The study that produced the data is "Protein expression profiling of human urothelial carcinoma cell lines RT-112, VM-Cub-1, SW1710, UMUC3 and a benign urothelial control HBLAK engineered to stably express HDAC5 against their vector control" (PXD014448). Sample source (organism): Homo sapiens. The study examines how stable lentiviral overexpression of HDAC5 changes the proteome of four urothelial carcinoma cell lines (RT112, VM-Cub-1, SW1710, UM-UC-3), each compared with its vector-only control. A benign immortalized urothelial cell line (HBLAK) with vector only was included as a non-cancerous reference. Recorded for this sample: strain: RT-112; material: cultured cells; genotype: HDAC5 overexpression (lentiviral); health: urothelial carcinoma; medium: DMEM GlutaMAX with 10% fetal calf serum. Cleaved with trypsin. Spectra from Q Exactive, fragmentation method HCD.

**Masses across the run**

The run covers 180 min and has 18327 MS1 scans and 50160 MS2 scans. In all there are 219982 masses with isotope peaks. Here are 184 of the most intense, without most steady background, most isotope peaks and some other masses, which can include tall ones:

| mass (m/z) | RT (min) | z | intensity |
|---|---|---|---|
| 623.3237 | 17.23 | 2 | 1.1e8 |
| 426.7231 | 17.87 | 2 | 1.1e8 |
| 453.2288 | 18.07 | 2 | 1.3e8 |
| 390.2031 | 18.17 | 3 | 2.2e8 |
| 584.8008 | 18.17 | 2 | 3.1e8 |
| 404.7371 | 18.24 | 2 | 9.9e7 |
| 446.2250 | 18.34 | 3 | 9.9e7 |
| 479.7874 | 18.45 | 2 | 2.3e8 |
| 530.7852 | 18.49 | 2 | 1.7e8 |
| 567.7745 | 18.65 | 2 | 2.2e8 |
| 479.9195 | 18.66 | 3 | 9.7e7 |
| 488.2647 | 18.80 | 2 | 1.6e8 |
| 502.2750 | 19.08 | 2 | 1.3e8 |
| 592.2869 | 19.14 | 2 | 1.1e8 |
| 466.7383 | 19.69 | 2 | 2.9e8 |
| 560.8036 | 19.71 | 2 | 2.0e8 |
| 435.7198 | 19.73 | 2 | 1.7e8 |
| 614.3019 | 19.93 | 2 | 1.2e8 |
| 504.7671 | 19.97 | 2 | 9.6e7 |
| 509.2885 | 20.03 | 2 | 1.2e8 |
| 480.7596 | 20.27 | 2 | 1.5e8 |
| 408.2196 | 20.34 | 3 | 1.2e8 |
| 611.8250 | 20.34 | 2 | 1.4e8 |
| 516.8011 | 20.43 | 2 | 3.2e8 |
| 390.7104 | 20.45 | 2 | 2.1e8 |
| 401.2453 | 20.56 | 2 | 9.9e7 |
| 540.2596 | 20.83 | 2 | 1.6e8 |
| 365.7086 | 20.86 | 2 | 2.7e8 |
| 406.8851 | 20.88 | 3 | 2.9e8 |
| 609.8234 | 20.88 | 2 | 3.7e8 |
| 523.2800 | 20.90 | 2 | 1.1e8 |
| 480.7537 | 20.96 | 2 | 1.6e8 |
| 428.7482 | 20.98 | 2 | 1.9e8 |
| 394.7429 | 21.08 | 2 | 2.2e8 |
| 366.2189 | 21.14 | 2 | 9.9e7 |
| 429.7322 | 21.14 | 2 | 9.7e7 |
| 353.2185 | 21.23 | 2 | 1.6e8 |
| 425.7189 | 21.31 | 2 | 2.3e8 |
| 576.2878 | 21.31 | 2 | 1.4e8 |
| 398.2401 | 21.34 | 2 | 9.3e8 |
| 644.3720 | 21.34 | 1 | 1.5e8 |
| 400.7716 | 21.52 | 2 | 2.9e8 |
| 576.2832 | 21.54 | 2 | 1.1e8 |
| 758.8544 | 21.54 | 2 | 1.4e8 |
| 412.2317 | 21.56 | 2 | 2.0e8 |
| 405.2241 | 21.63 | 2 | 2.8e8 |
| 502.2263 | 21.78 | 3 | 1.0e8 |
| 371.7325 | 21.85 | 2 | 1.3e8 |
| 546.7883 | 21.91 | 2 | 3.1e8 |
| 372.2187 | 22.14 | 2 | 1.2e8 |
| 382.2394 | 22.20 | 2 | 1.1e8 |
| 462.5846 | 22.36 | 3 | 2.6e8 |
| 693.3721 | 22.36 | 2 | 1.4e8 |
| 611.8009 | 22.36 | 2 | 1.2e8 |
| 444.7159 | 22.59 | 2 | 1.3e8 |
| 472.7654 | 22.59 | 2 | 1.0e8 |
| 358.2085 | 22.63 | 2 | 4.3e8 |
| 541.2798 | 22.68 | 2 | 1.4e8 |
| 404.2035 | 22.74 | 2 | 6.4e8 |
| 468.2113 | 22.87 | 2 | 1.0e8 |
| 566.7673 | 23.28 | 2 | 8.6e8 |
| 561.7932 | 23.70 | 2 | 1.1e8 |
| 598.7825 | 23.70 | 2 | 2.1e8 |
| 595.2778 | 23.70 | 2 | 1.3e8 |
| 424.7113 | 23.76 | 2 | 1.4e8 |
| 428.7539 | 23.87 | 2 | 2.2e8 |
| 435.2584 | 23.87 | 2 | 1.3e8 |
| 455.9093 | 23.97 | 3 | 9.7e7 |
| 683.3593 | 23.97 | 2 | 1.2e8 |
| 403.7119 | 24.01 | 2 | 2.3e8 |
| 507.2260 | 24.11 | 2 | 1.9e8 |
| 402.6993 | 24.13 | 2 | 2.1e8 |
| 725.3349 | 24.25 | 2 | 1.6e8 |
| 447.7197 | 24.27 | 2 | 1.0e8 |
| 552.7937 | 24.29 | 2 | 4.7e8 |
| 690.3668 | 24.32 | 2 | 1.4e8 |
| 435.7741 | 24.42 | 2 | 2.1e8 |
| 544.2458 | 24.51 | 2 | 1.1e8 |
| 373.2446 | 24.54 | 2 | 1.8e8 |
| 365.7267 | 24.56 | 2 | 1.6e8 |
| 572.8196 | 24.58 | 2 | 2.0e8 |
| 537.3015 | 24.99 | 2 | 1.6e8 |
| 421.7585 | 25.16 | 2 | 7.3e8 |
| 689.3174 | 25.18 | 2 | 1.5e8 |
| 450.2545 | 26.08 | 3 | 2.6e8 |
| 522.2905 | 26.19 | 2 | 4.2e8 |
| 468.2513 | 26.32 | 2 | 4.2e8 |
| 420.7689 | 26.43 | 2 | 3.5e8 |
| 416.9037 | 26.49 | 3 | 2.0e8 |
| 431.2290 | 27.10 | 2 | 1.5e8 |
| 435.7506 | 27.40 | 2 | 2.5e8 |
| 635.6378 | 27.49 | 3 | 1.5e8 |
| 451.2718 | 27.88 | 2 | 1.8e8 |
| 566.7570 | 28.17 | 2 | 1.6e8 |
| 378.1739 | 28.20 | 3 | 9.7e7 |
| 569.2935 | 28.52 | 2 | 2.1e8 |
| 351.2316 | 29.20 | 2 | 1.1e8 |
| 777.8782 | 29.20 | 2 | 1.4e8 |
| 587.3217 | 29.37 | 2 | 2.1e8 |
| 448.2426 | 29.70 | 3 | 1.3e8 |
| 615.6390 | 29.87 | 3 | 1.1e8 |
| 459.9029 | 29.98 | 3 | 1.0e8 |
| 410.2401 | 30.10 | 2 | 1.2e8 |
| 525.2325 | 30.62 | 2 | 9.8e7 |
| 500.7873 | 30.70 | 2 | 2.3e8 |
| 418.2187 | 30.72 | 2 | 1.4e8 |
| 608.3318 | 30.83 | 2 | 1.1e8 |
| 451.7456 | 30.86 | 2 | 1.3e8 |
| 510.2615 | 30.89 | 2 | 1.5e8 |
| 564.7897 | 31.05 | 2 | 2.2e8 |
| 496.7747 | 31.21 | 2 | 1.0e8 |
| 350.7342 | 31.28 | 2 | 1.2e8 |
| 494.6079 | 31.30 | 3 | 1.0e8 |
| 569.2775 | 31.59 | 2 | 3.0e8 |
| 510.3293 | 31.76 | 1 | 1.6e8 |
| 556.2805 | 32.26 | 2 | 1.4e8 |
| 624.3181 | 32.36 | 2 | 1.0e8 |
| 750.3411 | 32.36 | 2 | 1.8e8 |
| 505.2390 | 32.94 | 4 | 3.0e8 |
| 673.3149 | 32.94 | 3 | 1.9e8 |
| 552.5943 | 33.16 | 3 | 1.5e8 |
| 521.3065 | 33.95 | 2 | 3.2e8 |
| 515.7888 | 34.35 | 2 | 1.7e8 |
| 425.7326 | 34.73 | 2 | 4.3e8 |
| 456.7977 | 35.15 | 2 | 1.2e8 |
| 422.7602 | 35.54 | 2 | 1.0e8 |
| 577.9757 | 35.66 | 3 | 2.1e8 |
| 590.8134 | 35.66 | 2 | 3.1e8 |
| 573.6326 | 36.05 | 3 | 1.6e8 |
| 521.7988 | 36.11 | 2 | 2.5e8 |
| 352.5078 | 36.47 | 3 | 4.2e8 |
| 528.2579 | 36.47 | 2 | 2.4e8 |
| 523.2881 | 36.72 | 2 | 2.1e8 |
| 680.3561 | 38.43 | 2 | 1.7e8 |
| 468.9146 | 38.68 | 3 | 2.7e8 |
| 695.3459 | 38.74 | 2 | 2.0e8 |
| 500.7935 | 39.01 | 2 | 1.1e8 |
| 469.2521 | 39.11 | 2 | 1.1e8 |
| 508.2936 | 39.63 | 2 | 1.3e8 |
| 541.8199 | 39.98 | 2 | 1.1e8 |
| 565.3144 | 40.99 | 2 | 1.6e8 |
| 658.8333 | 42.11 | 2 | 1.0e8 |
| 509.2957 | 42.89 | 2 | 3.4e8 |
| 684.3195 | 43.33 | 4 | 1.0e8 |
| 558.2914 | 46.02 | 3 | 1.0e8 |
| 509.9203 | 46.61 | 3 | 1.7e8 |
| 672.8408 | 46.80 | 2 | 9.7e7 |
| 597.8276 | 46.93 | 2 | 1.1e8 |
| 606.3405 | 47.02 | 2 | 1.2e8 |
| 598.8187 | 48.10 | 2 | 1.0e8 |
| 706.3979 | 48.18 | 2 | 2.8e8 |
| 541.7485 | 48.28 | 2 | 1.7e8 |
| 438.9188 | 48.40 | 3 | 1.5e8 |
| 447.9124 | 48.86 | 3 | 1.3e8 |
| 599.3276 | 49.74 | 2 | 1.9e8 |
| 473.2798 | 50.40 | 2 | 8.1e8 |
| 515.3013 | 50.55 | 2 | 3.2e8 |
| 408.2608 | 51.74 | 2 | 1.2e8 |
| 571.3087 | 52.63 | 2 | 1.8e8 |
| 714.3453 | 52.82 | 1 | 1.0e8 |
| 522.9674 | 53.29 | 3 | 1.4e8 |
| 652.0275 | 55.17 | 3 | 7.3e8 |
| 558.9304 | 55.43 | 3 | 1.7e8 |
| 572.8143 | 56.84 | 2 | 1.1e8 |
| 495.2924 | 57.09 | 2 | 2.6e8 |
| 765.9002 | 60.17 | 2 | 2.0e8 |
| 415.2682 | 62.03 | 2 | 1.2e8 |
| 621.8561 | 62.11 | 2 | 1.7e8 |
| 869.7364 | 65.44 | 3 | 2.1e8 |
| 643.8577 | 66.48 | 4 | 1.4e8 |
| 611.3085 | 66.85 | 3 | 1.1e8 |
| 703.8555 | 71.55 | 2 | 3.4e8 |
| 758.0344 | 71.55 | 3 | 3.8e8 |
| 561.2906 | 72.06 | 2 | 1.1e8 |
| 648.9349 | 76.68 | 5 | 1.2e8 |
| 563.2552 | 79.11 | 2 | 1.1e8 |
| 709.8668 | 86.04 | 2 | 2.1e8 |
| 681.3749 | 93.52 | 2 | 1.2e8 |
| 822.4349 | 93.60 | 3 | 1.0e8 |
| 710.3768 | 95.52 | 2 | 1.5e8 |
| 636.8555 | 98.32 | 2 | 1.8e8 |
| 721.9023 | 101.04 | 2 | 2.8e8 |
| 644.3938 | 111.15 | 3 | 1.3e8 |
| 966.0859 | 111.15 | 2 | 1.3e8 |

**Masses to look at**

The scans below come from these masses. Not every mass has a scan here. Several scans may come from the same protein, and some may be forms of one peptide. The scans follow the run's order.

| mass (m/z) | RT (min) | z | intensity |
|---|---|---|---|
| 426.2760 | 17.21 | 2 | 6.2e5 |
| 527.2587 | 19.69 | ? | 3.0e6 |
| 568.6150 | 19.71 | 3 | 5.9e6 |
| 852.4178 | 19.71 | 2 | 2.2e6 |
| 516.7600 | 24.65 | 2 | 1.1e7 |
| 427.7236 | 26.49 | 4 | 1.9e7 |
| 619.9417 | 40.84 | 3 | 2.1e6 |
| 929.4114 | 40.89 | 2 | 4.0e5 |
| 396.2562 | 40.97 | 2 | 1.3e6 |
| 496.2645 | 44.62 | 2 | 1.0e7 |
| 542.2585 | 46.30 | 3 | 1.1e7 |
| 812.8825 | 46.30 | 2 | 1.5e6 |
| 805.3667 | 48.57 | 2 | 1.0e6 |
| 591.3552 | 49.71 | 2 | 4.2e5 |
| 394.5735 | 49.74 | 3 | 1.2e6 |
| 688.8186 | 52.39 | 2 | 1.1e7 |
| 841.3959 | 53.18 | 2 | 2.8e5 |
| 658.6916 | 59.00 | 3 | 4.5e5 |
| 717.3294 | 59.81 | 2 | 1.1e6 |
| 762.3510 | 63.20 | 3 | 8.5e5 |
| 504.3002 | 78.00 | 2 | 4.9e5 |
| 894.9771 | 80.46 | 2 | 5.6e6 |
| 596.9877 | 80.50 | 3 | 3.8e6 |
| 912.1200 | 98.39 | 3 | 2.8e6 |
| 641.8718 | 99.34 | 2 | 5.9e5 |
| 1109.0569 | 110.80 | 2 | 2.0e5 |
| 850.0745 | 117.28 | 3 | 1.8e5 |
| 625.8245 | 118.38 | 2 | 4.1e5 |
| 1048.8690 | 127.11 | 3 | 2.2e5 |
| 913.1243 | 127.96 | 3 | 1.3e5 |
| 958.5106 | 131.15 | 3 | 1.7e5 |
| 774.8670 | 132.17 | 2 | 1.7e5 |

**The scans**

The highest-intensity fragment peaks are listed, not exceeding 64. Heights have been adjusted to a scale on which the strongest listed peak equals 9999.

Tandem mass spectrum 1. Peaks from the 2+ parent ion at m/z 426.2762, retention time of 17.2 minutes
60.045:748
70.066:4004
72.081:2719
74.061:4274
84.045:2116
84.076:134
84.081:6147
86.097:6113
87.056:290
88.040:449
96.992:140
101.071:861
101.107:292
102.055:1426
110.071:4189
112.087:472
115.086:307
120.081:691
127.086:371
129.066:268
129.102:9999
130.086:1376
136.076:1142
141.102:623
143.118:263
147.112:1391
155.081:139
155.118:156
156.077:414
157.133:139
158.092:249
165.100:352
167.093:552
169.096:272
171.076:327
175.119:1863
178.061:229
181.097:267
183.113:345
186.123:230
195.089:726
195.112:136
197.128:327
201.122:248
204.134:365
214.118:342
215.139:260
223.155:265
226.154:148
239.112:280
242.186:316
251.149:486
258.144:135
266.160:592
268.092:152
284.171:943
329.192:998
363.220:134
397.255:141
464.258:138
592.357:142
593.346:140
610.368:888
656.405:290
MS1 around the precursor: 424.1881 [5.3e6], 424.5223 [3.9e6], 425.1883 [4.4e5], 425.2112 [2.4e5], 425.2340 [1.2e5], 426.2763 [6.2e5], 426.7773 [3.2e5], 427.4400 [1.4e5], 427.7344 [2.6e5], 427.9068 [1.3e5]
Fragment assignments: 72.081 -> Imm-V, 84.081 -> Imm-K-NH3, 86.097 -> Imm-L/I, 87.056 -> Imm-N, 101.107 -> Imm-K, 110.071 -> Imm-H, 129.102 -> y1-H2O, 130.086 -> y1-NH3, 147.112 -> y1, 242.186 -> b2, 266.160 -> y2-H2O, 284.171 -> y2, 397.255 -> y3, 464.258 -> internal-NVIH, 593.346 -> y5-NH3, 610.368 -> y5
Best candidate: LKNVIHK (prob. 0.90)
Source protein: Eukaryotic translation initiation factor 3 subunit B (EIF3B, P55884)

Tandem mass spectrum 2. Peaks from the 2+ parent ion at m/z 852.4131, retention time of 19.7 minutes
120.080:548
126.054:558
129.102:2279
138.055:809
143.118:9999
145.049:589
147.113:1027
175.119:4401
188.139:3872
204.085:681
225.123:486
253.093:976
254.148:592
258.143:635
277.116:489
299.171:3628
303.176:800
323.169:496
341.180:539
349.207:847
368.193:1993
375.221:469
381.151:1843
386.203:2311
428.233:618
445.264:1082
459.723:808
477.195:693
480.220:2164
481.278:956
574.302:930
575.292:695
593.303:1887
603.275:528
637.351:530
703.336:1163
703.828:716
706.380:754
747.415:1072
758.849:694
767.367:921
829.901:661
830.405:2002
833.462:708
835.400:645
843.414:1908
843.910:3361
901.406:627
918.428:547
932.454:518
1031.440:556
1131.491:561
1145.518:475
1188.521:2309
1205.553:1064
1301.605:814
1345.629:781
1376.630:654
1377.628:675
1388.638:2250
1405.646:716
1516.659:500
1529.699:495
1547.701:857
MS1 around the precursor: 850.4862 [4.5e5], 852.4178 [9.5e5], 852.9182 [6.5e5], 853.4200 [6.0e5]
Fragment assignments: 143.118 -> a1, 175.119 -> y1, 258.143 -> internal-SIG, 299.171 -> b2, 368.193 -> b3-H2O, 386.203 -> b3, 428.233 -> y3-NH3, 445.264 -> y3, 459.723 -> y7^2, 481.278 -> b4-H2O, 574.302 -> y4, 603.275 -> y10^2, 703.336 -> y5, 758.849 -> y13-NH3^2, 767.367 -> y13^2, 843.414 -> parent-H2O^2, 843.910 -> parent-NH3^2, 901.406 -> y7-NH3, 918.428 -> y7, 1131.491 -> y9-NH3, 1188.521 -> y10-NH3, 1205.553 -> y10, 1301.605 -> y11-NH3, 1388.638 -> y12-NH3, 1405.646 -> y12, 1529.699 -> b13
Best candidate: [Carbamidomethyl]-LQSIGTENTEENRR (prob. 0.90)
Source protein: Fructose-bisphosphate aldolase A (ALDOA, P04075)

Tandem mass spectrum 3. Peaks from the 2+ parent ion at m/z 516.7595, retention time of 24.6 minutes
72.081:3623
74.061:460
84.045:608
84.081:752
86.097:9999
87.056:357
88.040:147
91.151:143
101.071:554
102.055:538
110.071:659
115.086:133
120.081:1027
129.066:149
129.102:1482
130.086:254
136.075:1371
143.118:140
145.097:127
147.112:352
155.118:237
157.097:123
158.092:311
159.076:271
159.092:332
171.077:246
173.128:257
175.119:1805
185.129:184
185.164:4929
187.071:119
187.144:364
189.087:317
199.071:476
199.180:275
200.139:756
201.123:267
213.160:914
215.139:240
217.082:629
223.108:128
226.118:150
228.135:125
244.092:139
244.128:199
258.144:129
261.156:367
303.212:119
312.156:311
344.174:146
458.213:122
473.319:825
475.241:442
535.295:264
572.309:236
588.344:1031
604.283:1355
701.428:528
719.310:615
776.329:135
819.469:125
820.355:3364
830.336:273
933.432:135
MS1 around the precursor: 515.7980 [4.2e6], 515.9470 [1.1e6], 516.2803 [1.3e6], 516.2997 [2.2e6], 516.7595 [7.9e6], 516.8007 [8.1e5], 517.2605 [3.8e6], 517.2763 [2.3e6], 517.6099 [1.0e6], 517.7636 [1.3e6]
Fragment assignments: 72.081 -> Imm-V, 74.061 -> Imm-T, 84.045 -> Imm-E-H2O, 86.097 -> Imm-L/I, 87.056 -> Imm-N, 88.040 -> Imm-D, 102.055 -> Imm-E, 158.092 -> y1-NH3, 159.092 -> Imm-W, 175.119 -> y1, 185.164 -> a2, 187.144 -> internal-IT-CO, 189.087 -> internal-TD-CO, 199.071 -> internal-TD-H2O, 213.160 -> b2, 215.139 -> internal-IT, 217.082 -> internal-TD, 244.092 -> internal-EN, 344.174 -> y2-NH3, 458.213 -> y3-NH3, 475.241 -> y3, 604.283 -> y4, 719.310 -> y5, 820.355 -> y6, 933.432 -> y7
Best candidate: VITDENWR (prob. 0.99)
Source protein: Thioredoxin-related transmembrane protein 1 (TMX1, Q9H3N1)

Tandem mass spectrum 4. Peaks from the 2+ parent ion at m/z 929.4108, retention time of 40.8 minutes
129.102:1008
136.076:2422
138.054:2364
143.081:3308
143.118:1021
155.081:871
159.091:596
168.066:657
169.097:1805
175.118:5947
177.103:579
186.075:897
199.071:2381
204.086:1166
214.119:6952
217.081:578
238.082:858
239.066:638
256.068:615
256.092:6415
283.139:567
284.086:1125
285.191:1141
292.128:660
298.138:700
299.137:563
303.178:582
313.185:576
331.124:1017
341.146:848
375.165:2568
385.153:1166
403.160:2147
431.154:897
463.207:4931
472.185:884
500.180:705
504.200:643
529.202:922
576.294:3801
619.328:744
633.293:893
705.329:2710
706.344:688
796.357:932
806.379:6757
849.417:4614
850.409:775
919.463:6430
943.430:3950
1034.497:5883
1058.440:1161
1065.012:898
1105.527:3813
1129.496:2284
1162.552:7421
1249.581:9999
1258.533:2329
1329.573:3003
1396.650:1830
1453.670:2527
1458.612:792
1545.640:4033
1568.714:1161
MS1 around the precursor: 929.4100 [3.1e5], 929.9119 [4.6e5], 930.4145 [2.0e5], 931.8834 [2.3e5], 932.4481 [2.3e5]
Fragment assignments: 136.076 -> Imm-Y, 143.081 -> b2, 175.118 -> y1, 214.119 -> b3, 285.191 -> a4, 313.185 -> b4, 633.293 -> y5, 796.357 -> y6, 943.430 -> y7, 1058.440 -> y8, 1129.496 -> y9, 1258.533 -> y10, 1329.573 -> y11, 1458.612 -> y12, 1545.640 -> y13
Best candidate: AAAVSEAEADFYEQNSR (prob. 0.90)
Source protein: Alpha-N-acetylglucosaminidase (NAGLU, P54802)

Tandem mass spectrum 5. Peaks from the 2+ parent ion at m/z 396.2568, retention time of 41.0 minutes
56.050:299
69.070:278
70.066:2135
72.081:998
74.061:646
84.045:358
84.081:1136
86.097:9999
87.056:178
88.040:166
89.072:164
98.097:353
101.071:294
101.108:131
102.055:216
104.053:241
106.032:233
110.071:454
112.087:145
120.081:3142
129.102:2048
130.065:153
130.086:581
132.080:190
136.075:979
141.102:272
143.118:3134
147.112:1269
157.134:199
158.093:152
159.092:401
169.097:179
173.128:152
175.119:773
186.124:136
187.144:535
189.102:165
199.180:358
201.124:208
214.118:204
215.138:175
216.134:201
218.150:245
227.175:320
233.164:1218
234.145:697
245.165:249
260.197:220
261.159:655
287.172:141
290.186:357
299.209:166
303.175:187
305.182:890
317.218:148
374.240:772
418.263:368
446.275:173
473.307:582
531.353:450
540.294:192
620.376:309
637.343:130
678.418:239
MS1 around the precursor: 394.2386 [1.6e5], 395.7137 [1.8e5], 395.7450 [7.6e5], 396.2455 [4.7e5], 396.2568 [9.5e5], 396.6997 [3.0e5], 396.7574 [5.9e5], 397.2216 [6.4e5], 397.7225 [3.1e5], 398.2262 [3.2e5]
Fragment assignments: 84.081 -> Imm-K-NH3, 86.097 -> Imm-L/I, 101.108 -> Imm-K, 120.081 -> Imm-F, 129.102 -> y1-H2O, 130.086 -> y1-NH3, 147.112 -> y1, 199.180 -> internal-II-CO, 201.124 -> y4-NH3^2, 216.134 -> y2-H2O, 227.175 -> internal-II, 233.164 -> a2, 234.145 -> y2, 261.159 -> b2, 287.172 -> y3-H2O, 305.182 -> y3, 374.240 -> b3, 418.263 -> y4, 531.353 -> y5, 678.418 -> y6
Best candidate: LFIIASK (prob. 0.75); alternatively IFLIASK (prob. 0.20)
Mass alone cannot separate the I and L versions.
Source protein: Glucose-6-phosphate isomerase (GPI, P06744) (or a close relative)

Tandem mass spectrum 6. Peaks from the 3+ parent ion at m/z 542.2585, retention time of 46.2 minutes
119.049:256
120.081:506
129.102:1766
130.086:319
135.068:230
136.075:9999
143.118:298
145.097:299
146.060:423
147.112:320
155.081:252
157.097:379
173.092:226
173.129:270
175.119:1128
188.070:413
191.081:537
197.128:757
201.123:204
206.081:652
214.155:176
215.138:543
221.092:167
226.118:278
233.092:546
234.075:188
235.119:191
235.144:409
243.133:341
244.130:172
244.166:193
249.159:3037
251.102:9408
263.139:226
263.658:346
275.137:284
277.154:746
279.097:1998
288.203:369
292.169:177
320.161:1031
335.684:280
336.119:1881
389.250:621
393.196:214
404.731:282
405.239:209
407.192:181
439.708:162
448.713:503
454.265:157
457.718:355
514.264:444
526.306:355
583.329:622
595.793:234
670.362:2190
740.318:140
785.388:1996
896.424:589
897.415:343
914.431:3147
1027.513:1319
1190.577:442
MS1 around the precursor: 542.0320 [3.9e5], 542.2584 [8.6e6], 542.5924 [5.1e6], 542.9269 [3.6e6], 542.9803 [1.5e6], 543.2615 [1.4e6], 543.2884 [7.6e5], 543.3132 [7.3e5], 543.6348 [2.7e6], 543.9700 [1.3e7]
Fragment assignments: 129.102 -> internal-GV-CO, 136.075 -> Imm-Y, 157.097 -> internal-GV, 175.119 -> y1, 197.128 -> internal-TL-H2O, 215.138 -> internal-TL, 221.092 -> internal-YG, 235.144 -> internal-VY-CO, 243.133 -> internal-LE, 249.159 -> internal-YL-CO, 251.102 -> a2, 263.139 -> internal-VY, 263.658 -> y4^2, 277.154 -> internal-YL, 279.097 -> b2, 288.203 -> y2, 292.169 -> y5^2, 320.161 -> internal-YGV, 335.684 -> y6^2, 336.119 -> b3, 389.250 -> y3, 393.196 -> y7^2, 448.713 -> y8-H2O^2, 457.718 -> y8^2, 514.264 -> y9^2, 526.306 -> y4, 583.329 -> y5, 595.793 -> y10^2, 670.362 -> y6, 785.388 -> y7, 896.424 -> y8-H2O, 914.431 -> y8, 1027.513 -> y9, 1190.577 -> y10
Best candidate: DYGVYLEDSGHTLR (prob. 0.99)
Source protein: Peroxiredoxin-4 (PRDX4, Q13162)

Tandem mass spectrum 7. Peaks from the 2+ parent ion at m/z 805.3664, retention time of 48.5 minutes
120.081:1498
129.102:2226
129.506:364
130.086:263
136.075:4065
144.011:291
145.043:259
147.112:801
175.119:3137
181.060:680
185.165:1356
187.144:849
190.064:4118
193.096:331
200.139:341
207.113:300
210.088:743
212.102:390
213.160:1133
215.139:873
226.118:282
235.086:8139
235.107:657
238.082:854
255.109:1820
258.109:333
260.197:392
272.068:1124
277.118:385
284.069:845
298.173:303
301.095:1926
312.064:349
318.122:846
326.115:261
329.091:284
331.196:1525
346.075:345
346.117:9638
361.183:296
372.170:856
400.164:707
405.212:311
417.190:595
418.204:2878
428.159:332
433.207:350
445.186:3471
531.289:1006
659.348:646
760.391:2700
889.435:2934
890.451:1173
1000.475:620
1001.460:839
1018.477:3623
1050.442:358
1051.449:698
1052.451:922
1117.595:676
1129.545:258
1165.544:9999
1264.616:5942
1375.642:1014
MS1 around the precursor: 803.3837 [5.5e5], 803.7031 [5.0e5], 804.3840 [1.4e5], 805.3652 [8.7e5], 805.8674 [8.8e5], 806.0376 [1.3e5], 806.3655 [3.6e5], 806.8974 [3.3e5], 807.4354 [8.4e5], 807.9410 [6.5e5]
Fragment assignments: 120.081 -> Imm-F, 175.119 -> y1, 190.064 -> a1, 277.118 -> internal-FE, 318.122 -> a2, 329.091 -> b2-NH3, 346.117 -> b2, 361.183 -> y3, 417.190 -> a3, 418.204 -> y4, 428.159 -> b3-NH3, 445.186 -> b3, 531.289 -> y5, 659.348 -> y6, 760.391 -> y7, 889.435 -> y8, 1000.475 -> y9-H2O, 1001.460 -> y9-NH3, 1018.477 -> y9, 1165.544 -> y10, 1264.616 -> y11, 1375.642 -> y12-NH3
Best candidate: [Carbamidomethyl]-C[Carbamidomethyl]QVFEETQIGGER (prob. 0.70)
Source protein: T-complex protein 1 subunit eta (CCT7, Q99832), if the peptide is right

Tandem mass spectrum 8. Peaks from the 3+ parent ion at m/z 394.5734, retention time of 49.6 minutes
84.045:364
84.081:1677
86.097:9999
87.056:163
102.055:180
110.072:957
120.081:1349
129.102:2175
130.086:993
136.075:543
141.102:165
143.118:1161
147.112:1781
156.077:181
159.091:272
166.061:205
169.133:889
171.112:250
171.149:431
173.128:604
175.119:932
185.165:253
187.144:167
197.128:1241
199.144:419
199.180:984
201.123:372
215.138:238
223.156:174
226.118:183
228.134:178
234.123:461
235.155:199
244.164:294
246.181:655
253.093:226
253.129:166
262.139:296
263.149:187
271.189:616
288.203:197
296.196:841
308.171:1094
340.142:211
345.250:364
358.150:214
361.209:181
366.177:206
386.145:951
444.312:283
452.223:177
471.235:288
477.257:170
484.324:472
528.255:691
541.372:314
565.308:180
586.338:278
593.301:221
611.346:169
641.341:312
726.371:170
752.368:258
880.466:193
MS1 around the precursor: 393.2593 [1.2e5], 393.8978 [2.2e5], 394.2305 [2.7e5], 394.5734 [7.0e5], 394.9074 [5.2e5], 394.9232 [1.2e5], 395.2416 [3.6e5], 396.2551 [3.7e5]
Fragment assignments: 84.081 -> Imm-K-NH3, 86.097 -> Imm-L/I, 110.072 -> Imm-H, 129.102 -> y1-H2O, 130.086 -> y1-NH3, 136.075 -> Imm-Y, 143.118 -> a1, 147.112 -> y1, 169.133 -> internal-PV-CO, 171.112 -> b1, 171.149 -> internal-VV-CO, 173.128 -> y3^2, 197.128 -> internal-PV, 199.144 -> internal-VV, 246.181 -> y2, 271.189 -> y5^2, 296.196 -> internal-PVV, 308.171 -> b2, 345.250 -> y3, 358.150 -> internal-HYG, 471.235 -> b3, 528.255 -> b4, 541.372 -> y5, 641.341 -> b5
Best candidate: [Carbamidomethyl]-LHYGLPVVVK (prob. 0.85)
Source protein: Catenin beta-1 (CTNNB1, P35222)

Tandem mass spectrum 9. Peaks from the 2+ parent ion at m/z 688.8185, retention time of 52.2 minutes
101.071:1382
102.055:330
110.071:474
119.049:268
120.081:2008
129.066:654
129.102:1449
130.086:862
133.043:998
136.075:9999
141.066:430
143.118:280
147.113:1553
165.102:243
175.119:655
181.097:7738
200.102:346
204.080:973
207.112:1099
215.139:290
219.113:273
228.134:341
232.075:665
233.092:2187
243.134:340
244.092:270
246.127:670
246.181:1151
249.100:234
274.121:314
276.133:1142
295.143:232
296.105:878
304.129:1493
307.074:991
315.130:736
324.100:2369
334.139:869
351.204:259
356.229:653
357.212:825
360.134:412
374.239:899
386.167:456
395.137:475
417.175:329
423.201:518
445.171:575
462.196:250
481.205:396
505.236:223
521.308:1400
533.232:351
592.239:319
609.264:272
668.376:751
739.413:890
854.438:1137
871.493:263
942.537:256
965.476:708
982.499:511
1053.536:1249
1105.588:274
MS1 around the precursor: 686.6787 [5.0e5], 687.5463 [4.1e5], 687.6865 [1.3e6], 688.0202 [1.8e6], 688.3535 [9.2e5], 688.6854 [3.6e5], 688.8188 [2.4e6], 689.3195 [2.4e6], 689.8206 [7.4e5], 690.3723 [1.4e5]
Fragment assignments: 101.071 -> Imm-Q, 120.081 -> Imm-F, 129.102 -> y1-H2O, 130.086 -> y1-NH3, 133.043 -> Imm-C(cam), 136.075 -> Imm-Y, 147.113 -> y1, 200.102 -> internal-AQ, 204.080 -> internal-C[Carbamidomethyl]A-CO, 219.113 -> internal-AF, 228.134 -> internal-QV, 232.075 -> internal-C[Carbamidomethyl]A, 244.092 -> internal-QD, 246.181 -> y2, 276.133 -> internal-FQ, 295.143 -> internal-FF, 296.105 -> a2, 315.130 -> internal-AQD, 324.100 -> b2, 334.139 -> internal-DAF, 356.229 -> y3-H2O, 357.212 -> y3-NH3, 360.134 -> internal-C[Carbamidomethyl]AQ, 374.239 -> y3, 386.167 -> internal-AQDA, 395.137 -> b3, 423.201 -> internal-FFQ, 462.196 -> internal-QDAF, 481.205 -> internal-DAFF, 521.308 -> y4, 668.376 -> y5, 739.413 -> y6, 854.438 -> y7, 965.476 -> y8-NH3, 982.499 -> y8, 1053.536 -> y9
Best candidate: YC[Carbamidomethyl]AQDAFFQVK (prob. 0.99)
Source protein: Delta(3,5)-Delta(2,4)-dienoyl-CoA isomerase, mitochondrial (ECH1, Q13011)

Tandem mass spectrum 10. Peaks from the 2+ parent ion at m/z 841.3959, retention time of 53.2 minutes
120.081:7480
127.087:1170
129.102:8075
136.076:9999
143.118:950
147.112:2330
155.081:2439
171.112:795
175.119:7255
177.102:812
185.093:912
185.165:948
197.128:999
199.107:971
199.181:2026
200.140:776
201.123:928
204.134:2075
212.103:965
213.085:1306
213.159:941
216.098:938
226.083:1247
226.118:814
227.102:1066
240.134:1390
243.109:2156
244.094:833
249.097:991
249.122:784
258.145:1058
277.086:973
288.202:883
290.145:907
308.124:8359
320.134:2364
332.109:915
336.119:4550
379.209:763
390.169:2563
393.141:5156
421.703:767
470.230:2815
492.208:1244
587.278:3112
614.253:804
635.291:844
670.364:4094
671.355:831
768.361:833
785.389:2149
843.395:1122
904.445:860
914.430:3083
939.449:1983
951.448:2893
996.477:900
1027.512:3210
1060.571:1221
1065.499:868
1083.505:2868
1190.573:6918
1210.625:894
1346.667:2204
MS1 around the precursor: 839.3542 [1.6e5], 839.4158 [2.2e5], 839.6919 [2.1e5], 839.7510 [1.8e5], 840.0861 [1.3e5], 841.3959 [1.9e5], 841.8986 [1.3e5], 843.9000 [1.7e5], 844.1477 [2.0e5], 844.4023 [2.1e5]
Against scan 6, the neutral mass is about 57.02 Da heavier. Shared peaks include that scan's y1, y2, y6, y7, y8, y9 and y10. Moved by the same mass: that scan's b2 to 336.119, b3 to 393.141.
Fragment assignments: 136.076 -> Imm-Y, 175.119 -> y1, 288.202 -> y2, 308.124 -> a2, 332.109 -> internal-EDS, 336.119 -> b2, 393.141 -> b3, 492.208 -> b4, 587.278 -> y10-NH3^2, 670.364 -> y6, 768.361 -> b6, 785.389 -> y7, 914.430 -> y8, 1027.512 -> y9, 1190.573 -> y10, 1346.667 -> y12
Best candidate: [Carbamidomethyl]-DYGVYLEDSGHTLR (prob. 0.60)
Source protein: Peroxiredoxin-4 (PRDX4, Q13162), if the peptide is right

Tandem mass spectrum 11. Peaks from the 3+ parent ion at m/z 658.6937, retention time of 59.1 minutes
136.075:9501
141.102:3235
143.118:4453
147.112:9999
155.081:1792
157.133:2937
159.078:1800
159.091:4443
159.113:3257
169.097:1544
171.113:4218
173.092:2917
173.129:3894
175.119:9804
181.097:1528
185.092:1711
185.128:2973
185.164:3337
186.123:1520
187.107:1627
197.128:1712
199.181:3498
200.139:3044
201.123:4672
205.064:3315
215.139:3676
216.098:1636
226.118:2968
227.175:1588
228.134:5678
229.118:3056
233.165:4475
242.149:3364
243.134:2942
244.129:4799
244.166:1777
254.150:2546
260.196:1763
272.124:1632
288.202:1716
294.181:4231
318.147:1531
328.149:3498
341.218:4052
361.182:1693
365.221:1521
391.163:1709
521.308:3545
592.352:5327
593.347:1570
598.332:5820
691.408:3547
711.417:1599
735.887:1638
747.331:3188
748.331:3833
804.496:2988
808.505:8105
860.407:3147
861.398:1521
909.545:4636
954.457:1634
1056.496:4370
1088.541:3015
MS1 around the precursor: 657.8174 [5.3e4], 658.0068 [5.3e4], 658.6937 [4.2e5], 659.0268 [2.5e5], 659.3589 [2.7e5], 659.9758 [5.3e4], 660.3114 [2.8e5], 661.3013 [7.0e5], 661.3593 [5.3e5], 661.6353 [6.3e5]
Fragment assignments: 147.112 -> y1, 186.123 -> b1, 294.181 -> y2, 365.221 -> y3, 521.308 -> y5, 592.352 -> y6, 598.332 -> b6, 691.408 -> y7, 711.417 -> b7, 804.496 -> y8
Best candidate: [Carbamidomethyl]-KVQGGALEDSQLVAGVAFK (prob. 0.85)
Source protein: T-complex protein 1 subunit eta (CCT7, Q99832)

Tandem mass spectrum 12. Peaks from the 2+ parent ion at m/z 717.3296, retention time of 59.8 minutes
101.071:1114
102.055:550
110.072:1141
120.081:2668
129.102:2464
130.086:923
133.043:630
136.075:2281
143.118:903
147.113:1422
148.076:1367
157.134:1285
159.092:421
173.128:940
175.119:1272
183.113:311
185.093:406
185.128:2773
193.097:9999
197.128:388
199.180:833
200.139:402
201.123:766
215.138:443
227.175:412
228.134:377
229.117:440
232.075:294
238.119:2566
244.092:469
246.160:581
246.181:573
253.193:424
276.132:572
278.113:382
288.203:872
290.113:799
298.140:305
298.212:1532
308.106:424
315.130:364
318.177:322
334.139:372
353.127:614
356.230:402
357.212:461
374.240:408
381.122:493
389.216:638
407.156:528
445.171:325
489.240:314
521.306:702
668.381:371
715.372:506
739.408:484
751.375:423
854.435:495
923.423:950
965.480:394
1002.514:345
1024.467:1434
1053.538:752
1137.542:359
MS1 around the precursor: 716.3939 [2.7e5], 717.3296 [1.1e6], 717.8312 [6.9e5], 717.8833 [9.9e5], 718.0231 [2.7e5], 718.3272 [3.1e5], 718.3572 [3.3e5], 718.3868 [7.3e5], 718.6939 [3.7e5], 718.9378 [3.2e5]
Relative to scan 9, this peptide measures about 57.02 Da heavier. The peaks in common include that scan's y1, y2, y3, y4, y5, y6, y7 and y9. Shifted by that mass: that scan's b2 to 381.122.
Fragment assignments: 101.071 -> Imm-Q, 120.081 -> Imm-F, 129.102 -> y1-H2O, 130.086 -> y1-NH3, 133.043 -> Imm-C(cam), 136.075 -> Imm-Y, 147.113 -> y1, 193.097 -> a1, 246.181 -> y2, 315.130 -> internal-AQD, 334.139 -> internal-DAF, 353.127 -> a2, 356.230 -> y3-H2O, 357.212 -> y3-NH3, 374.240 -> y3, 381.122 -> b2, 521.306 -> y4, 668.381 -> y5, 739.408 -> y6, 854.435 -> y7, 965.480 -> y8-NH3, 1053.538 -> y9
Best candidate: [Carbamidomethyl]-YC[Carbamidomethyl]AQDAFFQVK (prob. 0.90)
Source protein: Delta(3,5)-Delta(2,4)-dienoyl-CoA isomerase, mitochondrial (ECH1, Q13011)

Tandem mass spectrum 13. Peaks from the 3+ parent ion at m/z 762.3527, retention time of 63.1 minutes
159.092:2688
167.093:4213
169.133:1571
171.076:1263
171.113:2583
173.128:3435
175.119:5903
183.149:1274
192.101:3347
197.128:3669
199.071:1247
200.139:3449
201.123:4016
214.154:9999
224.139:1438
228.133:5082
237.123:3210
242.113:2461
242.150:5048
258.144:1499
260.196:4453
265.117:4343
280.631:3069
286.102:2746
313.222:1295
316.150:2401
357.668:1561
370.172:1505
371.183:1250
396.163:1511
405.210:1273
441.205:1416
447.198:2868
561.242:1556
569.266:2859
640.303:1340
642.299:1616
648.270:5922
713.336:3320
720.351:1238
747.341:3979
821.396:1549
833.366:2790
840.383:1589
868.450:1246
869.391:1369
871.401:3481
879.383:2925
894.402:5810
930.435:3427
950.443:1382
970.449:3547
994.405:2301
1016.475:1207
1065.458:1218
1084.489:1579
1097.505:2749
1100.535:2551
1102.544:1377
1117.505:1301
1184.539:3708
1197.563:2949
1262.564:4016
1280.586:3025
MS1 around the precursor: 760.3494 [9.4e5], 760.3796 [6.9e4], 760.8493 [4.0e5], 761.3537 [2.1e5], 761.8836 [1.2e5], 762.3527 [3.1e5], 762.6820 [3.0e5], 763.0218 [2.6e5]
Fragment assignments: 237.123 -> a2, 265.117 -> b2, 447.198 -> y3, 561.242 -> y4, 648.270 -> y5, 747.341 -> y6, 833.366 -> b9, 894.402 -> y7
Best candidate: YTPSGQAGAAASESLFVSNH[Carbamidomethyl]AY (prob. 0.40)
Source protein: Fructose-bisphosphate aldolase A (ALDOA, P04075), if the peptide is right

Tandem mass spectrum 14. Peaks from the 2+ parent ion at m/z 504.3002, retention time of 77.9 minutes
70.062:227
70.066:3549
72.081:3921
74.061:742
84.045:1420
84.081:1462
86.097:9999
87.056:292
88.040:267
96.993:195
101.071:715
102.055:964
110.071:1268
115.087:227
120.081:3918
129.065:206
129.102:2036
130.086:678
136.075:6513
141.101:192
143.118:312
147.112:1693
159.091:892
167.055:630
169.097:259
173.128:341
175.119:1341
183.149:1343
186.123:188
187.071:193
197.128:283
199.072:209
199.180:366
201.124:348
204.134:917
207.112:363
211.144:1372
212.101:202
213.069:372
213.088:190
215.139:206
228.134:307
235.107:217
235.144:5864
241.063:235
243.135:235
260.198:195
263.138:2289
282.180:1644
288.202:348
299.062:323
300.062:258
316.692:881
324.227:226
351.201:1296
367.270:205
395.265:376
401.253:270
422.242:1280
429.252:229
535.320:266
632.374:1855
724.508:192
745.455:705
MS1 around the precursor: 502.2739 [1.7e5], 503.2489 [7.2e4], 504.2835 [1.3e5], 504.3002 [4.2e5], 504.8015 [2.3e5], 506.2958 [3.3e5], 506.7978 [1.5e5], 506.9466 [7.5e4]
Fragment assignments: 70.066 -> Imm-P, 72.081 -> Imm-V, 84.081 -> Imm-K-NH3, 86.097 -> Imm-L/I, 120.081 -> Imm-F, 129.102 -> y1-H2O, 130.086 -> y1-NH3, 136.075 -> Imm-Y, 147.112 -> y1, 183.149 -> internal-LP-CO, 186.123 -> y2-H2O, 204.134 -> y2, 211.144 -> internal-LP, 235.144 -> a2, 263.138 -> b2, 282.180 -> internal-PLA, 316.692 -> y6^2, 324.227 -> internal-LPL, 351.201 -> y3, 395.265 -> internal-LPLA, 422.242 -> y4, 429.252 -> internal-PLAF, 535.320 -> y5, 632.374 -> y6, 745.455 -> y7
Best candidate: YVLPLAFGK (prob. 0.99)
Source protein: Solute carrier family 35 member E1 (SLC35E1, Q96K37)

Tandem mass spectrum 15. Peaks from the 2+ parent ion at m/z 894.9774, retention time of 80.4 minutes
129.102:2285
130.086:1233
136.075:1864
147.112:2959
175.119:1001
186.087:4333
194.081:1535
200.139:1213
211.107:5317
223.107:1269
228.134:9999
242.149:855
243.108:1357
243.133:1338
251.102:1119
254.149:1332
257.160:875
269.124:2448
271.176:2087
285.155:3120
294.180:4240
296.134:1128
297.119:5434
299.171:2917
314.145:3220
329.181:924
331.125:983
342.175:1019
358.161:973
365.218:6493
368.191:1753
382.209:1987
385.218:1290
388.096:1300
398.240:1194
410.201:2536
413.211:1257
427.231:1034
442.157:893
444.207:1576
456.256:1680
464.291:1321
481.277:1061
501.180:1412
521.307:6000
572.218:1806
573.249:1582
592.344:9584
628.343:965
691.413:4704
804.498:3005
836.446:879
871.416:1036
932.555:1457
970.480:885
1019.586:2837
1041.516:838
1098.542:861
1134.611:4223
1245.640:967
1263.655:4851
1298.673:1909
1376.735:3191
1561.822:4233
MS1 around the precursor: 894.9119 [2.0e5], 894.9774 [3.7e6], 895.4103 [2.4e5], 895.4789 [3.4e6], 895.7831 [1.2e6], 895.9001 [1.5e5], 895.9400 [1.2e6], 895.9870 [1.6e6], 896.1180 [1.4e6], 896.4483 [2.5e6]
Against scan 11, the neutral mass is about 185.12 Da lighter. The peaks in common include that scan's y1, y2, y3, y5, y6, y7 and y8. Moved by the same mass: that scan's b6 to 413.211 (b5 here).
Fragment assignments: 129.102 -> y1-H2O, 130.086 -> y1-NH3, 147.112 -> y1, 186.087 -> internal-QG, 200.139 -> a2, 211.107 -> b2-NH3, 228.134 -> b2, 242.149 -> internal-QL, 243.108 -> internal-QGG, 243.133 -> internal-LE, 257.160 -> a3, 285.155 -> b3, 294.180 -> y2, 299.171 -> internal-GGAL, 314.145 -> internal-QGGA, 329.181 -> internal-SQL, 331.125 -> internal-DSQ, 342.175 -> b4, 358.161 -> internal-LED, 365.218 -> y3, 385.218 -> a5, 413.211 -> b5, 444.207 -> internal-DSQL, 464.291 -> y4, 521.307 -> y5, 592.344 -> y6, 691.413 -> y7, 804.498 -> y8, 932.555 -> y9, 1019.586 -> y10, 1098.542 -> b11, 1134.611 -> y11, 1245.640 -> y12-H2O, 1263.655 -> y12, 1376.735 -> y13, 1561.822 -> y16
Best candidate: VQGGALEDSQLVAGVAFK (prob. 0.99)
Source protein: T-complex protein 1 subunit eta (CCT7, Q99832)

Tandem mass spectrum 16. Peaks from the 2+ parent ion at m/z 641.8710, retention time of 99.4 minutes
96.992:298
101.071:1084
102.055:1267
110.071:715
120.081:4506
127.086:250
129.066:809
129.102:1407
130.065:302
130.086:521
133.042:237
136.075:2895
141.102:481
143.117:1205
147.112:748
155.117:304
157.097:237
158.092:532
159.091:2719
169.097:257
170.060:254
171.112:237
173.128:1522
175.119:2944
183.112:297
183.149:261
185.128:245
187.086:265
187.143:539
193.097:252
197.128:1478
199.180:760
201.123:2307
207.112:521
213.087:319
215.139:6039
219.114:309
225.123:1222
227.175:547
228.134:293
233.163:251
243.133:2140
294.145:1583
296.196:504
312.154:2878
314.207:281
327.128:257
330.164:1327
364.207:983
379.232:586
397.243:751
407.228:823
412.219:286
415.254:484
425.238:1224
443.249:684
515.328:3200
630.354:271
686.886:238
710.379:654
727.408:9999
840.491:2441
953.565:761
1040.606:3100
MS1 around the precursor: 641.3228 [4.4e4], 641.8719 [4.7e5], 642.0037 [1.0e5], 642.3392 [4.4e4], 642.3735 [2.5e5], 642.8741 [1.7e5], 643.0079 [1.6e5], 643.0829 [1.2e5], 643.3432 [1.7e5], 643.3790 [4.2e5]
Fragment assignments: 102.055 -> a1, 158.092 -> y1-NH3, 173.128 -> internal-IS-CO, 175.119 -> y1, 183.112 -> internal-IS-H2O, 199.180 -> internal-LL-CO, 201.123 -> internal-IS, 213.087 -> internal-PD, 215.139 -> a2, 225.123 -> b2-H2O, 227.175 -> internal-LL, 228.134 -> internal-NL, 243.133 -> b2, 296.196 -> internal-ISL-H2O, 312.154 -> b3-H2O, 314.207 -> internal-ISL, 327.128 -> internal-PDN, 330.164 -> b3, 364.207 -> y6^2, 415.254 -> a4, 425.238 -> b4-H2O, 443.249 -> b4, 515.328 -> y4, 630.354 -> y5, 710.379 -> y6-NH3, 727.408 -> y6, 840.491 -> y7, 1040.606 -> y9
Best candidate: EISLLPDNLLR (prob. 0.99)
Source protein: [Pyruvate dehydrogenase (acetyl-transferring)] kinase isozyme 1, mitochondrial (PDK1, Q15118)

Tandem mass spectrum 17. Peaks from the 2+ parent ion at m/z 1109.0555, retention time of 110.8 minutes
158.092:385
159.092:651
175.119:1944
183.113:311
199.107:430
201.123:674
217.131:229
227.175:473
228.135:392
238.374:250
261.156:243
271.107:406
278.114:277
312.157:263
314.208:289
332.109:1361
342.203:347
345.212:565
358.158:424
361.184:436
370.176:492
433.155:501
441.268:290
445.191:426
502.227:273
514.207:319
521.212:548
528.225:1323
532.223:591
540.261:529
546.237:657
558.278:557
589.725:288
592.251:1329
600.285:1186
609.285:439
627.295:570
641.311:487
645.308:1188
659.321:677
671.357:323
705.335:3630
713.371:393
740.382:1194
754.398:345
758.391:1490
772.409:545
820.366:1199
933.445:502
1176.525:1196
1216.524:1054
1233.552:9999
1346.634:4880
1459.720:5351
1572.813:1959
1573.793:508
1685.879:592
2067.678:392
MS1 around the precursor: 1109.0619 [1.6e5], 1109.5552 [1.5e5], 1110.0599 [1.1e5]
Fragment assignments: 158.092 -> y1-NH3, 175.119 -> y1, 183.113 -> b2-H2O, 201.123 -> b2, 227.175 -> internal-LI, 332.109 -> internal-SED, 342.203 -> internal-DLI, 358.158 -> internal-EDL, 361.184 -> y3, 433.155 -> internal-TSED, 445.191 -> internal-SEDL, 521.212 -> y4, 532.223 -> b5, 592.251 -> y5, 627.295 -> b6-H2O, 645.308 -> b6, 705.335 -> y6, 740.382 -> b7-H2O, 758.391 -> b7, 820.366 -> y7, 933.445 -> y8, 1176.525 -> y10, 1216.524 -> y11-NH3, 1233.552 -> y11, 1346.634 -> y12, 1459.720 -> y13, 1572.813 -> y14, 1685.879 -> y15
Best candidate: VTSEDLILIGNELDLAC[Carbamidomethyl]GER (prob. 0.99)
Source protein: Large ribosomal subunit protein bL21m (MRPL21, Q7Z2W9)

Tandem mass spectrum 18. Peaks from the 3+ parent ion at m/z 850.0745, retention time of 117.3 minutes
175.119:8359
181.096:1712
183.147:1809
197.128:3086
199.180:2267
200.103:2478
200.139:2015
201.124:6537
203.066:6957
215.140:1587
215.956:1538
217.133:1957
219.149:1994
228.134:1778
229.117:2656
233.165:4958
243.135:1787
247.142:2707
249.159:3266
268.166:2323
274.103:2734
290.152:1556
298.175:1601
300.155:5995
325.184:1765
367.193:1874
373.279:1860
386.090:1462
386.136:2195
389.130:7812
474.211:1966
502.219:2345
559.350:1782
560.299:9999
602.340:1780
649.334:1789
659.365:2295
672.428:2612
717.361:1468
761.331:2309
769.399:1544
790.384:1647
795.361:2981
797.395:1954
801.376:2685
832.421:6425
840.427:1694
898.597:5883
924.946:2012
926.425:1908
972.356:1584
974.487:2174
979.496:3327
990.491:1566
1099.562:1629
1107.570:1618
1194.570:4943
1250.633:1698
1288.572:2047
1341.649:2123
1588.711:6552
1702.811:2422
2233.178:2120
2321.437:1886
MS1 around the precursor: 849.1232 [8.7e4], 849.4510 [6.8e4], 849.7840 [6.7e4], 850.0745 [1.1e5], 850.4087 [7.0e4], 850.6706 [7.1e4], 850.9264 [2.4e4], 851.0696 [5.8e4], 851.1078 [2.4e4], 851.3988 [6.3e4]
Fragment assignments: 175.119 -> y1, 203.066 -> b2, 274.103 -> b3, 300.155 -> internal-ADL, 389.130 -> b4, 502.219 -> b5, 602.340 -> y5, 832.421 -> y7, 924.946 -> y15^2, 974.487 -> y16^2, 979.496 -> y8, 1107.570 -> y9, 1194.570 -> y10, 1341.649 -> y11, 1588.711 -> y13
Best candidate: SDADLVVFLSC[Carbamidomethyl]FSQFTEQGNKR (prob. 0.99)
Source protein: 2'-5'-oligoadenylate synthase 3 (OAS3, Q9Y6K5)

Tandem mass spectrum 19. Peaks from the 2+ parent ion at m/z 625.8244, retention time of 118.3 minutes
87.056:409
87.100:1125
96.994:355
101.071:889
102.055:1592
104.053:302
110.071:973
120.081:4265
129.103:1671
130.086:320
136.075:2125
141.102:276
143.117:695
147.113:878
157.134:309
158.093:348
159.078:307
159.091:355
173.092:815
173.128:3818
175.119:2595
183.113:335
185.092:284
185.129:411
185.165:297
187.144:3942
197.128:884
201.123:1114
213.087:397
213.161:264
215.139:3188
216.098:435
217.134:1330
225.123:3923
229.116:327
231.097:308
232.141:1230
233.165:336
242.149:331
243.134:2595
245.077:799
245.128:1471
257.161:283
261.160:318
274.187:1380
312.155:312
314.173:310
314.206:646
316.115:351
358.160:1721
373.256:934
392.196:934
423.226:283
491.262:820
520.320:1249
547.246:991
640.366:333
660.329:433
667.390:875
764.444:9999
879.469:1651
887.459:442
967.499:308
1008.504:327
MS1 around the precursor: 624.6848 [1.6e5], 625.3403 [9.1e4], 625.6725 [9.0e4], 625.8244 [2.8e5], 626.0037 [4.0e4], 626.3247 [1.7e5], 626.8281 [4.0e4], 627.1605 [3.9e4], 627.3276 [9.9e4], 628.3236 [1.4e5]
Fragment assignments: 102.055 -> a1, 120.081 -> Imm-F, 158.093 -> y1-NH3, 175.119 -> y1, 185.092 -> internal-DP-CO, 213.087 -> internal-DP, 215.139 -> a2, 217.134 -> internal-PF-CO, 225.123 -> b2-H2O, 243.134 -> b2, 245.077 -> internal-ED, 245.128 -> internal-PF, 257.161 -> y2-NH3, 274.187 -> y2, 358.160 -> internal-LED, 373.256 -> y3, 392.196 -> internal-PFF, 491.262 -> internal-PFFV, 520.320 -> y4, 667.390 -> y5, 764.444 -> y6, 879.469 -> y7, 1008.504 -> y8
Best candidate: [Acetyl]-SLEDPFFVVR (prob. 0.99)
Source protein: Syntaxin-10 (STX10, O60499)

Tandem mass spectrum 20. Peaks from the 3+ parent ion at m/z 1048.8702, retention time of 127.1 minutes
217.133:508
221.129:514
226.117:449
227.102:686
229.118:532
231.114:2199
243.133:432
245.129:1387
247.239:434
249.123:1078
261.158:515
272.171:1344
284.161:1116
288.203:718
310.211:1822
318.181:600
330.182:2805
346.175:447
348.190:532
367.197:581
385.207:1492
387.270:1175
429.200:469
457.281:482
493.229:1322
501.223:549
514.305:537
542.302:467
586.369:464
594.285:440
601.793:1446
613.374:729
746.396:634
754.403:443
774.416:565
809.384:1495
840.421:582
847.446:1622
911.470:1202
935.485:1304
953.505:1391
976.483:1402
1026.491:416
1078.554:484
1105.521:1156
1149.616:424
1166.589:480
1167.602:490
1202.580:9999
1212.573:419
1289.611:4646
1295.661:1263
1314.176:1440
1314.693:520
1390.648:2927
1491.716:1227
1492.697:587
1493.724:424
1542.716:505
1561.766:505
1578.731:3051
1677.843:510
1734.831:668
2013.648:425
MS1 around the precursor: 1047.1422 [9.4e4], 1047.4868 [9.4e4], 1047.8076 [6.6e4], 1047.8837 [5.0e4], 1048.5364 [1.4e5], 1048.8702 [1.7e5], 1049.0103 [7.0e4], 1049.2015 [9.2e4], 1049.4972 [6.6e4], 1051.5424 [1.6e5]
Fragment assignments: 221.129 -> a2, 227.102 -> internal-PE, 229.118 -> internal-LD, 231.114 -> b2-H2O, 249.123 -> b2, 261.158 -> internal-LF, 288.203 -> y2, 310.211 -> internal-IPV, 318.181 -> internal-LFG, 330.182 -> b3-H2O, 348.190 -> b3, 387.270 -> y3, 457.281 -> internal-PVLF, 493.229 -> internal-YTLD, 514.305 -> internal-PVLFG, 586.369 -> y5, 594.285 -> b5-H2O, 601.793 -> y10^2, 613.374 -> internal-PVLFGV, 746.396 -> y6, 840.421 -> b7, 847.446 -> y7, 935.485 -> b8-H2O, 953.505 -> b8, 976.483 -> y8, 1105.521 -> y9, 1149.616 -> b10, 1202.580 -> y10, 1289.611 -> y11, 1390.648 -> y12, 1491.716 -> y13, 1578.731 -> y14, 1734.831 -> y16
Best candidate: FTVYTLDIPVLFGVSTTSPEETC[Carbamidomethyl]AQVIR with an M+1 precursor (prob. 0.99)
Source protein: ATPase family AAA domain-containing protein 2 (ATAD2, Q6PL18)

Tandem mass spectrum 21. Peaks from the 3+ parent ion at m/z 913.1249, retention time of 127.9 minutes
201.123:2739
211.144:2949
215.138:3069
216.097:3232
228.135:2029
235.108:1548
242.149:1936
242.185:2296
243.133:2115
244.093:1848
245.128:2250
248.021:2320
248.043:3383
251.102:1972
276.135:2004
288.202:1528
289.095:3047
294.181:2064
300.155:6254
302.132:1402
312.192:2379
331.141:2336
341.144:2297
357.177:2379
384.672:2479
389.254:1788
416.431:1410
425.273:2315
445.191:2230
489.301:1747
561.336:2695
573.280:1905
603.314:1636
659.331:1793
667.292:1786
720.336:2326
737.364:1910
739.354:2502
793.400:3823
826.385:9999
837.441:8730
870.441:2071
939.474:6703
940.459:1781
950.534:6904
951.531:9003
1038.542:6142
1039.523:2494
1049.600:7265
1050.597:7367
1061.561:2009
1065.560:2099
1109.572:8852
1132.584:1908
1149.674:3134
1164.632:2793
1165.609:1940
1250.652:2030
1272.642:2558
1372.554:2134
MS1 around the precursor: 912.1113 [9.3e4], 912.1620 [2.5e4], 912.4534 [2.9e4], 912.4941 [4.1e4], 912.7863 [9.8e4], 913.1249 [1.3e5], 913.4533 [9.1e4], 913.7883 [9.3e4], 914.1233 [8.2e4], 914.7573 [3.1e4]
Fragment assignments: 216.097 -> b2, 357.177 -> internal-LEN, 720.336 -> b6, 739.354 -> y5, 826.385 -> y6, 939.474 -> y7, 1038.542 -> y8, 1065.560 -> y17^2, 1109.572 -> y9, 1272.642 -> y10
Best candidate: SQNYNIFQLENLYAVISQC[Carbamidomethyl]IYR with an M+1 precursor (prob. 0.85)
Source protein: ATPase family AAA domain-containing protein 2 (ATAD2, Q6PL18)

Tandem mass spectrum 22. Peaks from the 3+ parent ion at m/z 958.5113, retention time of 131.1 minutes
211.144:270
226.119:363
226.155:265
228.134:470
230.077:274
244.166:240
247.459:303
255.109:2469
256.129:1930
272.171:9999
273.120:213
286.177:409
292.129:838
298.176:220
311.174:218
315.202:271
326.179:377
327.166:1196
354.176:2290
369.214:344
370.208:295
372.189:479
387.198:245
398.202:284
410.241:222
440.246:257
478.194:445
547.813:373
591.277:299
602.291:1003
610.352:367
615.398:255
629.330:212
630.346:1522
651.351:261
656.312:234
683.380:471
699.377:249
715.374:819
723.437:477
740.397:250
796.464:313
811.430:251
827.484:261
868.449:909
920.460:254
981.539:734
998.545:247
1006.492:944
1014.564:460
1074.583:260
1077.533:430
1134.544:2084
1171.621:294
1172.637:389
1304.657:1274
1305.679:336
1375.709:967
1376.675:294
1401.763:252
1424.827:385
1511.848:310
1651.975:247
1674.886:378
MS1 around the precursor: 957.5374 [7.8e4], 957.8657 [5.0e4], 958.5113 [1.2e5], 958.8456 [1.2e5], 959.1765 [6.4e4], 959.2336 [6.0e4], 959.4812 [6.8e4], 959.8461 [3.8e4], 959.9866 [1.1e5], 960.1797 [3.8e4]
Fragment assignments: 228.134 -> internal-GLG, 255.109 -> b3-H2O, 272.171 -> y2, 273.120 -> b3, 292.129 -> internal-YQ, 298.176 -> internal-PSL, 354.176 -> b4-H2O, 369.214 -> internal-PSLA, 372.189 -> b4, 387.198 -> y3, 602.291 -> y5, 651.351 -> b7-H2O, 715.374 -> y6, 740.397 -> b8, 811.430 -> b9, 868.449 -> b10, 981.539 -> b11, 1006.492 -> y8, 1077.533 -> y9, 1134.544 -> y10, 1304.657 -> y12, 1375.709 -> y13
Best candidate: [Carbamidomethyl]-AGSVPSLAAGLLFGSLAGLGAYQLSQDPR (prob. 0.75)
Source protein: Transmembrane protein 14C (TMEM14C, Q9P0S9), if the peptide is right

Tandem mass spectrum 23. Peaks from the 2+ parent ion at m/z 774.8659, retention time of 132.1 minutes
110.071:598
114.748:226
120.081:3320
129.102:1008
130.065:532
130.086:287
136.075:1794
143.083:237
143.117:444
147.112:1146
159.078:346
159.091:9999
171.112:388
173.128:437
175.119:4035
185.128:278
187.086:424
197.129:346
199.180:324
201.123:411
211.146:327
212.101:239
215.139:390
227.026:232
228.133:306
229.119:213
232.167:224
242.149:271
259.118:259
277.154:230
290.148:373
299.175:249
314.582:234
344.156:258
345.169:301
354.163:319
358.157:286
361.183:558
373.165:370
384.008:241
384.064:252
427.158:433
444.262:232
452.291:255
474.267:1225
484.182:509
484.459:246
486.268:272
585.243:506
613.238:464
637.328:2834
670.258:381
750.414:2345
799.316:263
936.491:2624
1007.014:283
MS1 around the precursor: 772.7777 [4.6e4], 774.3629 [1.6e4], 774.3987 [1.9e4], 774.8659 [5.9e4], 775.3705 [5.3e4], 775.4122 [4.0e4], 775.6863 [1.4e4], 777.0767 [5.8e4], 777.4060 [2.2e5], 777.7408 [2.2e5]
Fragment assignments: 136.075 -> Imm-Y, 159.091 -> Imm-W, 175.119 -> y1, 185.128 -> internal-IA, 277.154 -> internal-LY, 290.148 -> y2, 344.156 -> y3-NH3, 345.169 -> internal-WW-CO, 361.183 -> y3, 373.165 -> internal-WW, 427.158 -> b3, 474.267 -> y4, 585.243 -> a4, 613.238 -> b4, 637.328 -> y5, 750.414 -> y6, 799.316 -> b5, 936.491 -> y7
Best candidate: [Gln->pyro-Glu]-QEWWWLYIADR (prob. 0.99)
Source protein: Translocation protein SEC63 homolog (SEC63, Q9UGP8)

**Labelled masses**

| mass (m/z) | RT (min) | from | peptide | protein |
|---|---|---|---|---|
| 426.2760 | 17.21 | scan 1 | LKNVIHK | EIF3B |
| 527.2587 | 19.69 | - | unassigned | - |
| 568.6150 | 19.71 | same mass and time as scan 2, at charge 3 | [Carbamidomethyl]-LQSIGTENTEENRR | ALDOA |
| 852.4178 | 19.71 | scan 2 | [Carbamidomethyl]-LQSIGTENTEENRR | ALDOA |
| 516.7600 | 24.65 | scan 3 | VITDENWR | TMX1 |
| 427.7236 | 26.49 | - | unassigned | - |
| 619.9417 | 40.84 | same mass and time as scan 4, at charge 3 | AAAVSEAEADFYEQNSR | NAGLU |
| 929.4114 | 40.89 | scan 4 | AAAVSEAEADFYEQNSR | NAGLU |
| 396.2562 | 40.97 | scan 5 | LFIIASK (I or L uncertain) | GPI (or a close relative) |
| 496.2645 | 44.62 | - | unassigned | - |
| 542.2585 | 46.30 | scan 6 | DYGVYLEDSGHTLR | PRDX4 |
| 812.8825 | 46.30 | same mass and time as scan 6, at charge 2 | DYGVYLEDSGHTLR | PRDX4 |
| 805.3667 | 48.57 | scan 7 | [Carbamidomethyl]-C[Carbamidomethyl]QVFEETQIGGER (uncertain) | CCT7, if the peptide is right |
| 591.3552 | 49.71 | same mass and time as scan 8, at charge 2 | [Carbamidomethyl]-LHYGLPVVVK | CTNNB1 |
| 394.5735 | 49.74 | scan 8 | [Carbamidomethyl]-LHYGLPVVVK | CTNNB1 |
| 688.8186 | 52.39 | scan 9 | YC[Carbamidomethyl]AQDAFFQVK | ECH1 |
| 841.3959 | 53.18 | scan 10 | [Carbamidomethyl]-DYGVYLEDSGHTLR (uncertain) | PRDX4, if the peptide is right |
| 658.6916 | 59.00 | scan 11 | [Carbamidomethyl]-KVQGGALEDSQLVAGVAFK | CCT7 |
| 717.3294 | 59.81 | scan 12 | [Carbamidomethyl]-YC[Carbamidomethyl]AQDAFFQVK | ECH1 |
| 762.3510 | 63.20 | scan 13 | YTPSGQAGAAASESLFVSNH[Carbamidomethyl]AY (only a guess) | ALDOA, if the peptide is right |
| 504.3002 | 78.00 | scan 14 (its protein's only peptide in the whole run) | YVLPLAFGK | SLC35E1 (rests on one peptide) |
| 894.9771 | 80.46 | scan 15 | VQGGALEDSQLVAGVAFK | CCT7 |
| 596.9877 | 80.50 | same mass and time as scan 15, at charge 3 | VQGGALEDSQLVAGVAFK | CCT7 |
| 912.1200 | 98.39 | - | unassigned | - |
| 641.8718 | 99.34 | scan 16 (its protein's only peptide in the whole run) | EISLLPDNLLR | PDK1 (rests on one peptide) |
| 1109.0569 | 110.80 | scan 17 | VTSEDLILIGNELDLAC[Carbamidomethyl]GER | MRPL21 |
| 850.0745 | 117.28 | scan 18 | SDADLVVFLSC[Carbamidomethyl]FSQFTEQGNKR | OAS3 |
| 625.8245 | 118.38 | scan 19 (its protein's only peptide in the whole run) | [Acetyl]-SLEDPFFVVR | STX10 (rests on one peptide) |
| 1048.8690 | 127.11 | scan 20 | FTVYTLDIPVLFGVSTTSPEETC[Carbamidomethyl]AQVIR with an M+1 precursor | ATAD2 |
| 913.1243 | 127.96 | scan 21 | SQNYNIFQLENLYAVISQC[Carbamidomethyl]IYR with an M+1 precursor | ATAD2 |
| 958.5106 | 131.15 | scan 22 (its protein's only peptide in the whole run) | [Carbamidomethyl]-AGSVPSLAAGLLFGSLAGLGAYQLSQDPR (uncertain) | TMEM14C, if the peptide is right (rests on one peptide) |
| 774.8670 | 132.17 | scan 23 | [Gln->pyro-Glu]-QEWWWLYIADR | SEC63 |

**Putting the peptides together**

- Scans 11 and 15: 2 peptides of T-complex protein 1 subunit eta (CCT7, Q99832). These scans cover residues 199-217 of its 543 residues. Scan 7 may belong here too.
- Scans 20 and 21: 2 peptides of ATPase family AAA domain-containing protein 2 (ATAD2, Q6PL18). These scans cover residues 820-847 and 1344-1365 of its 1390 residues.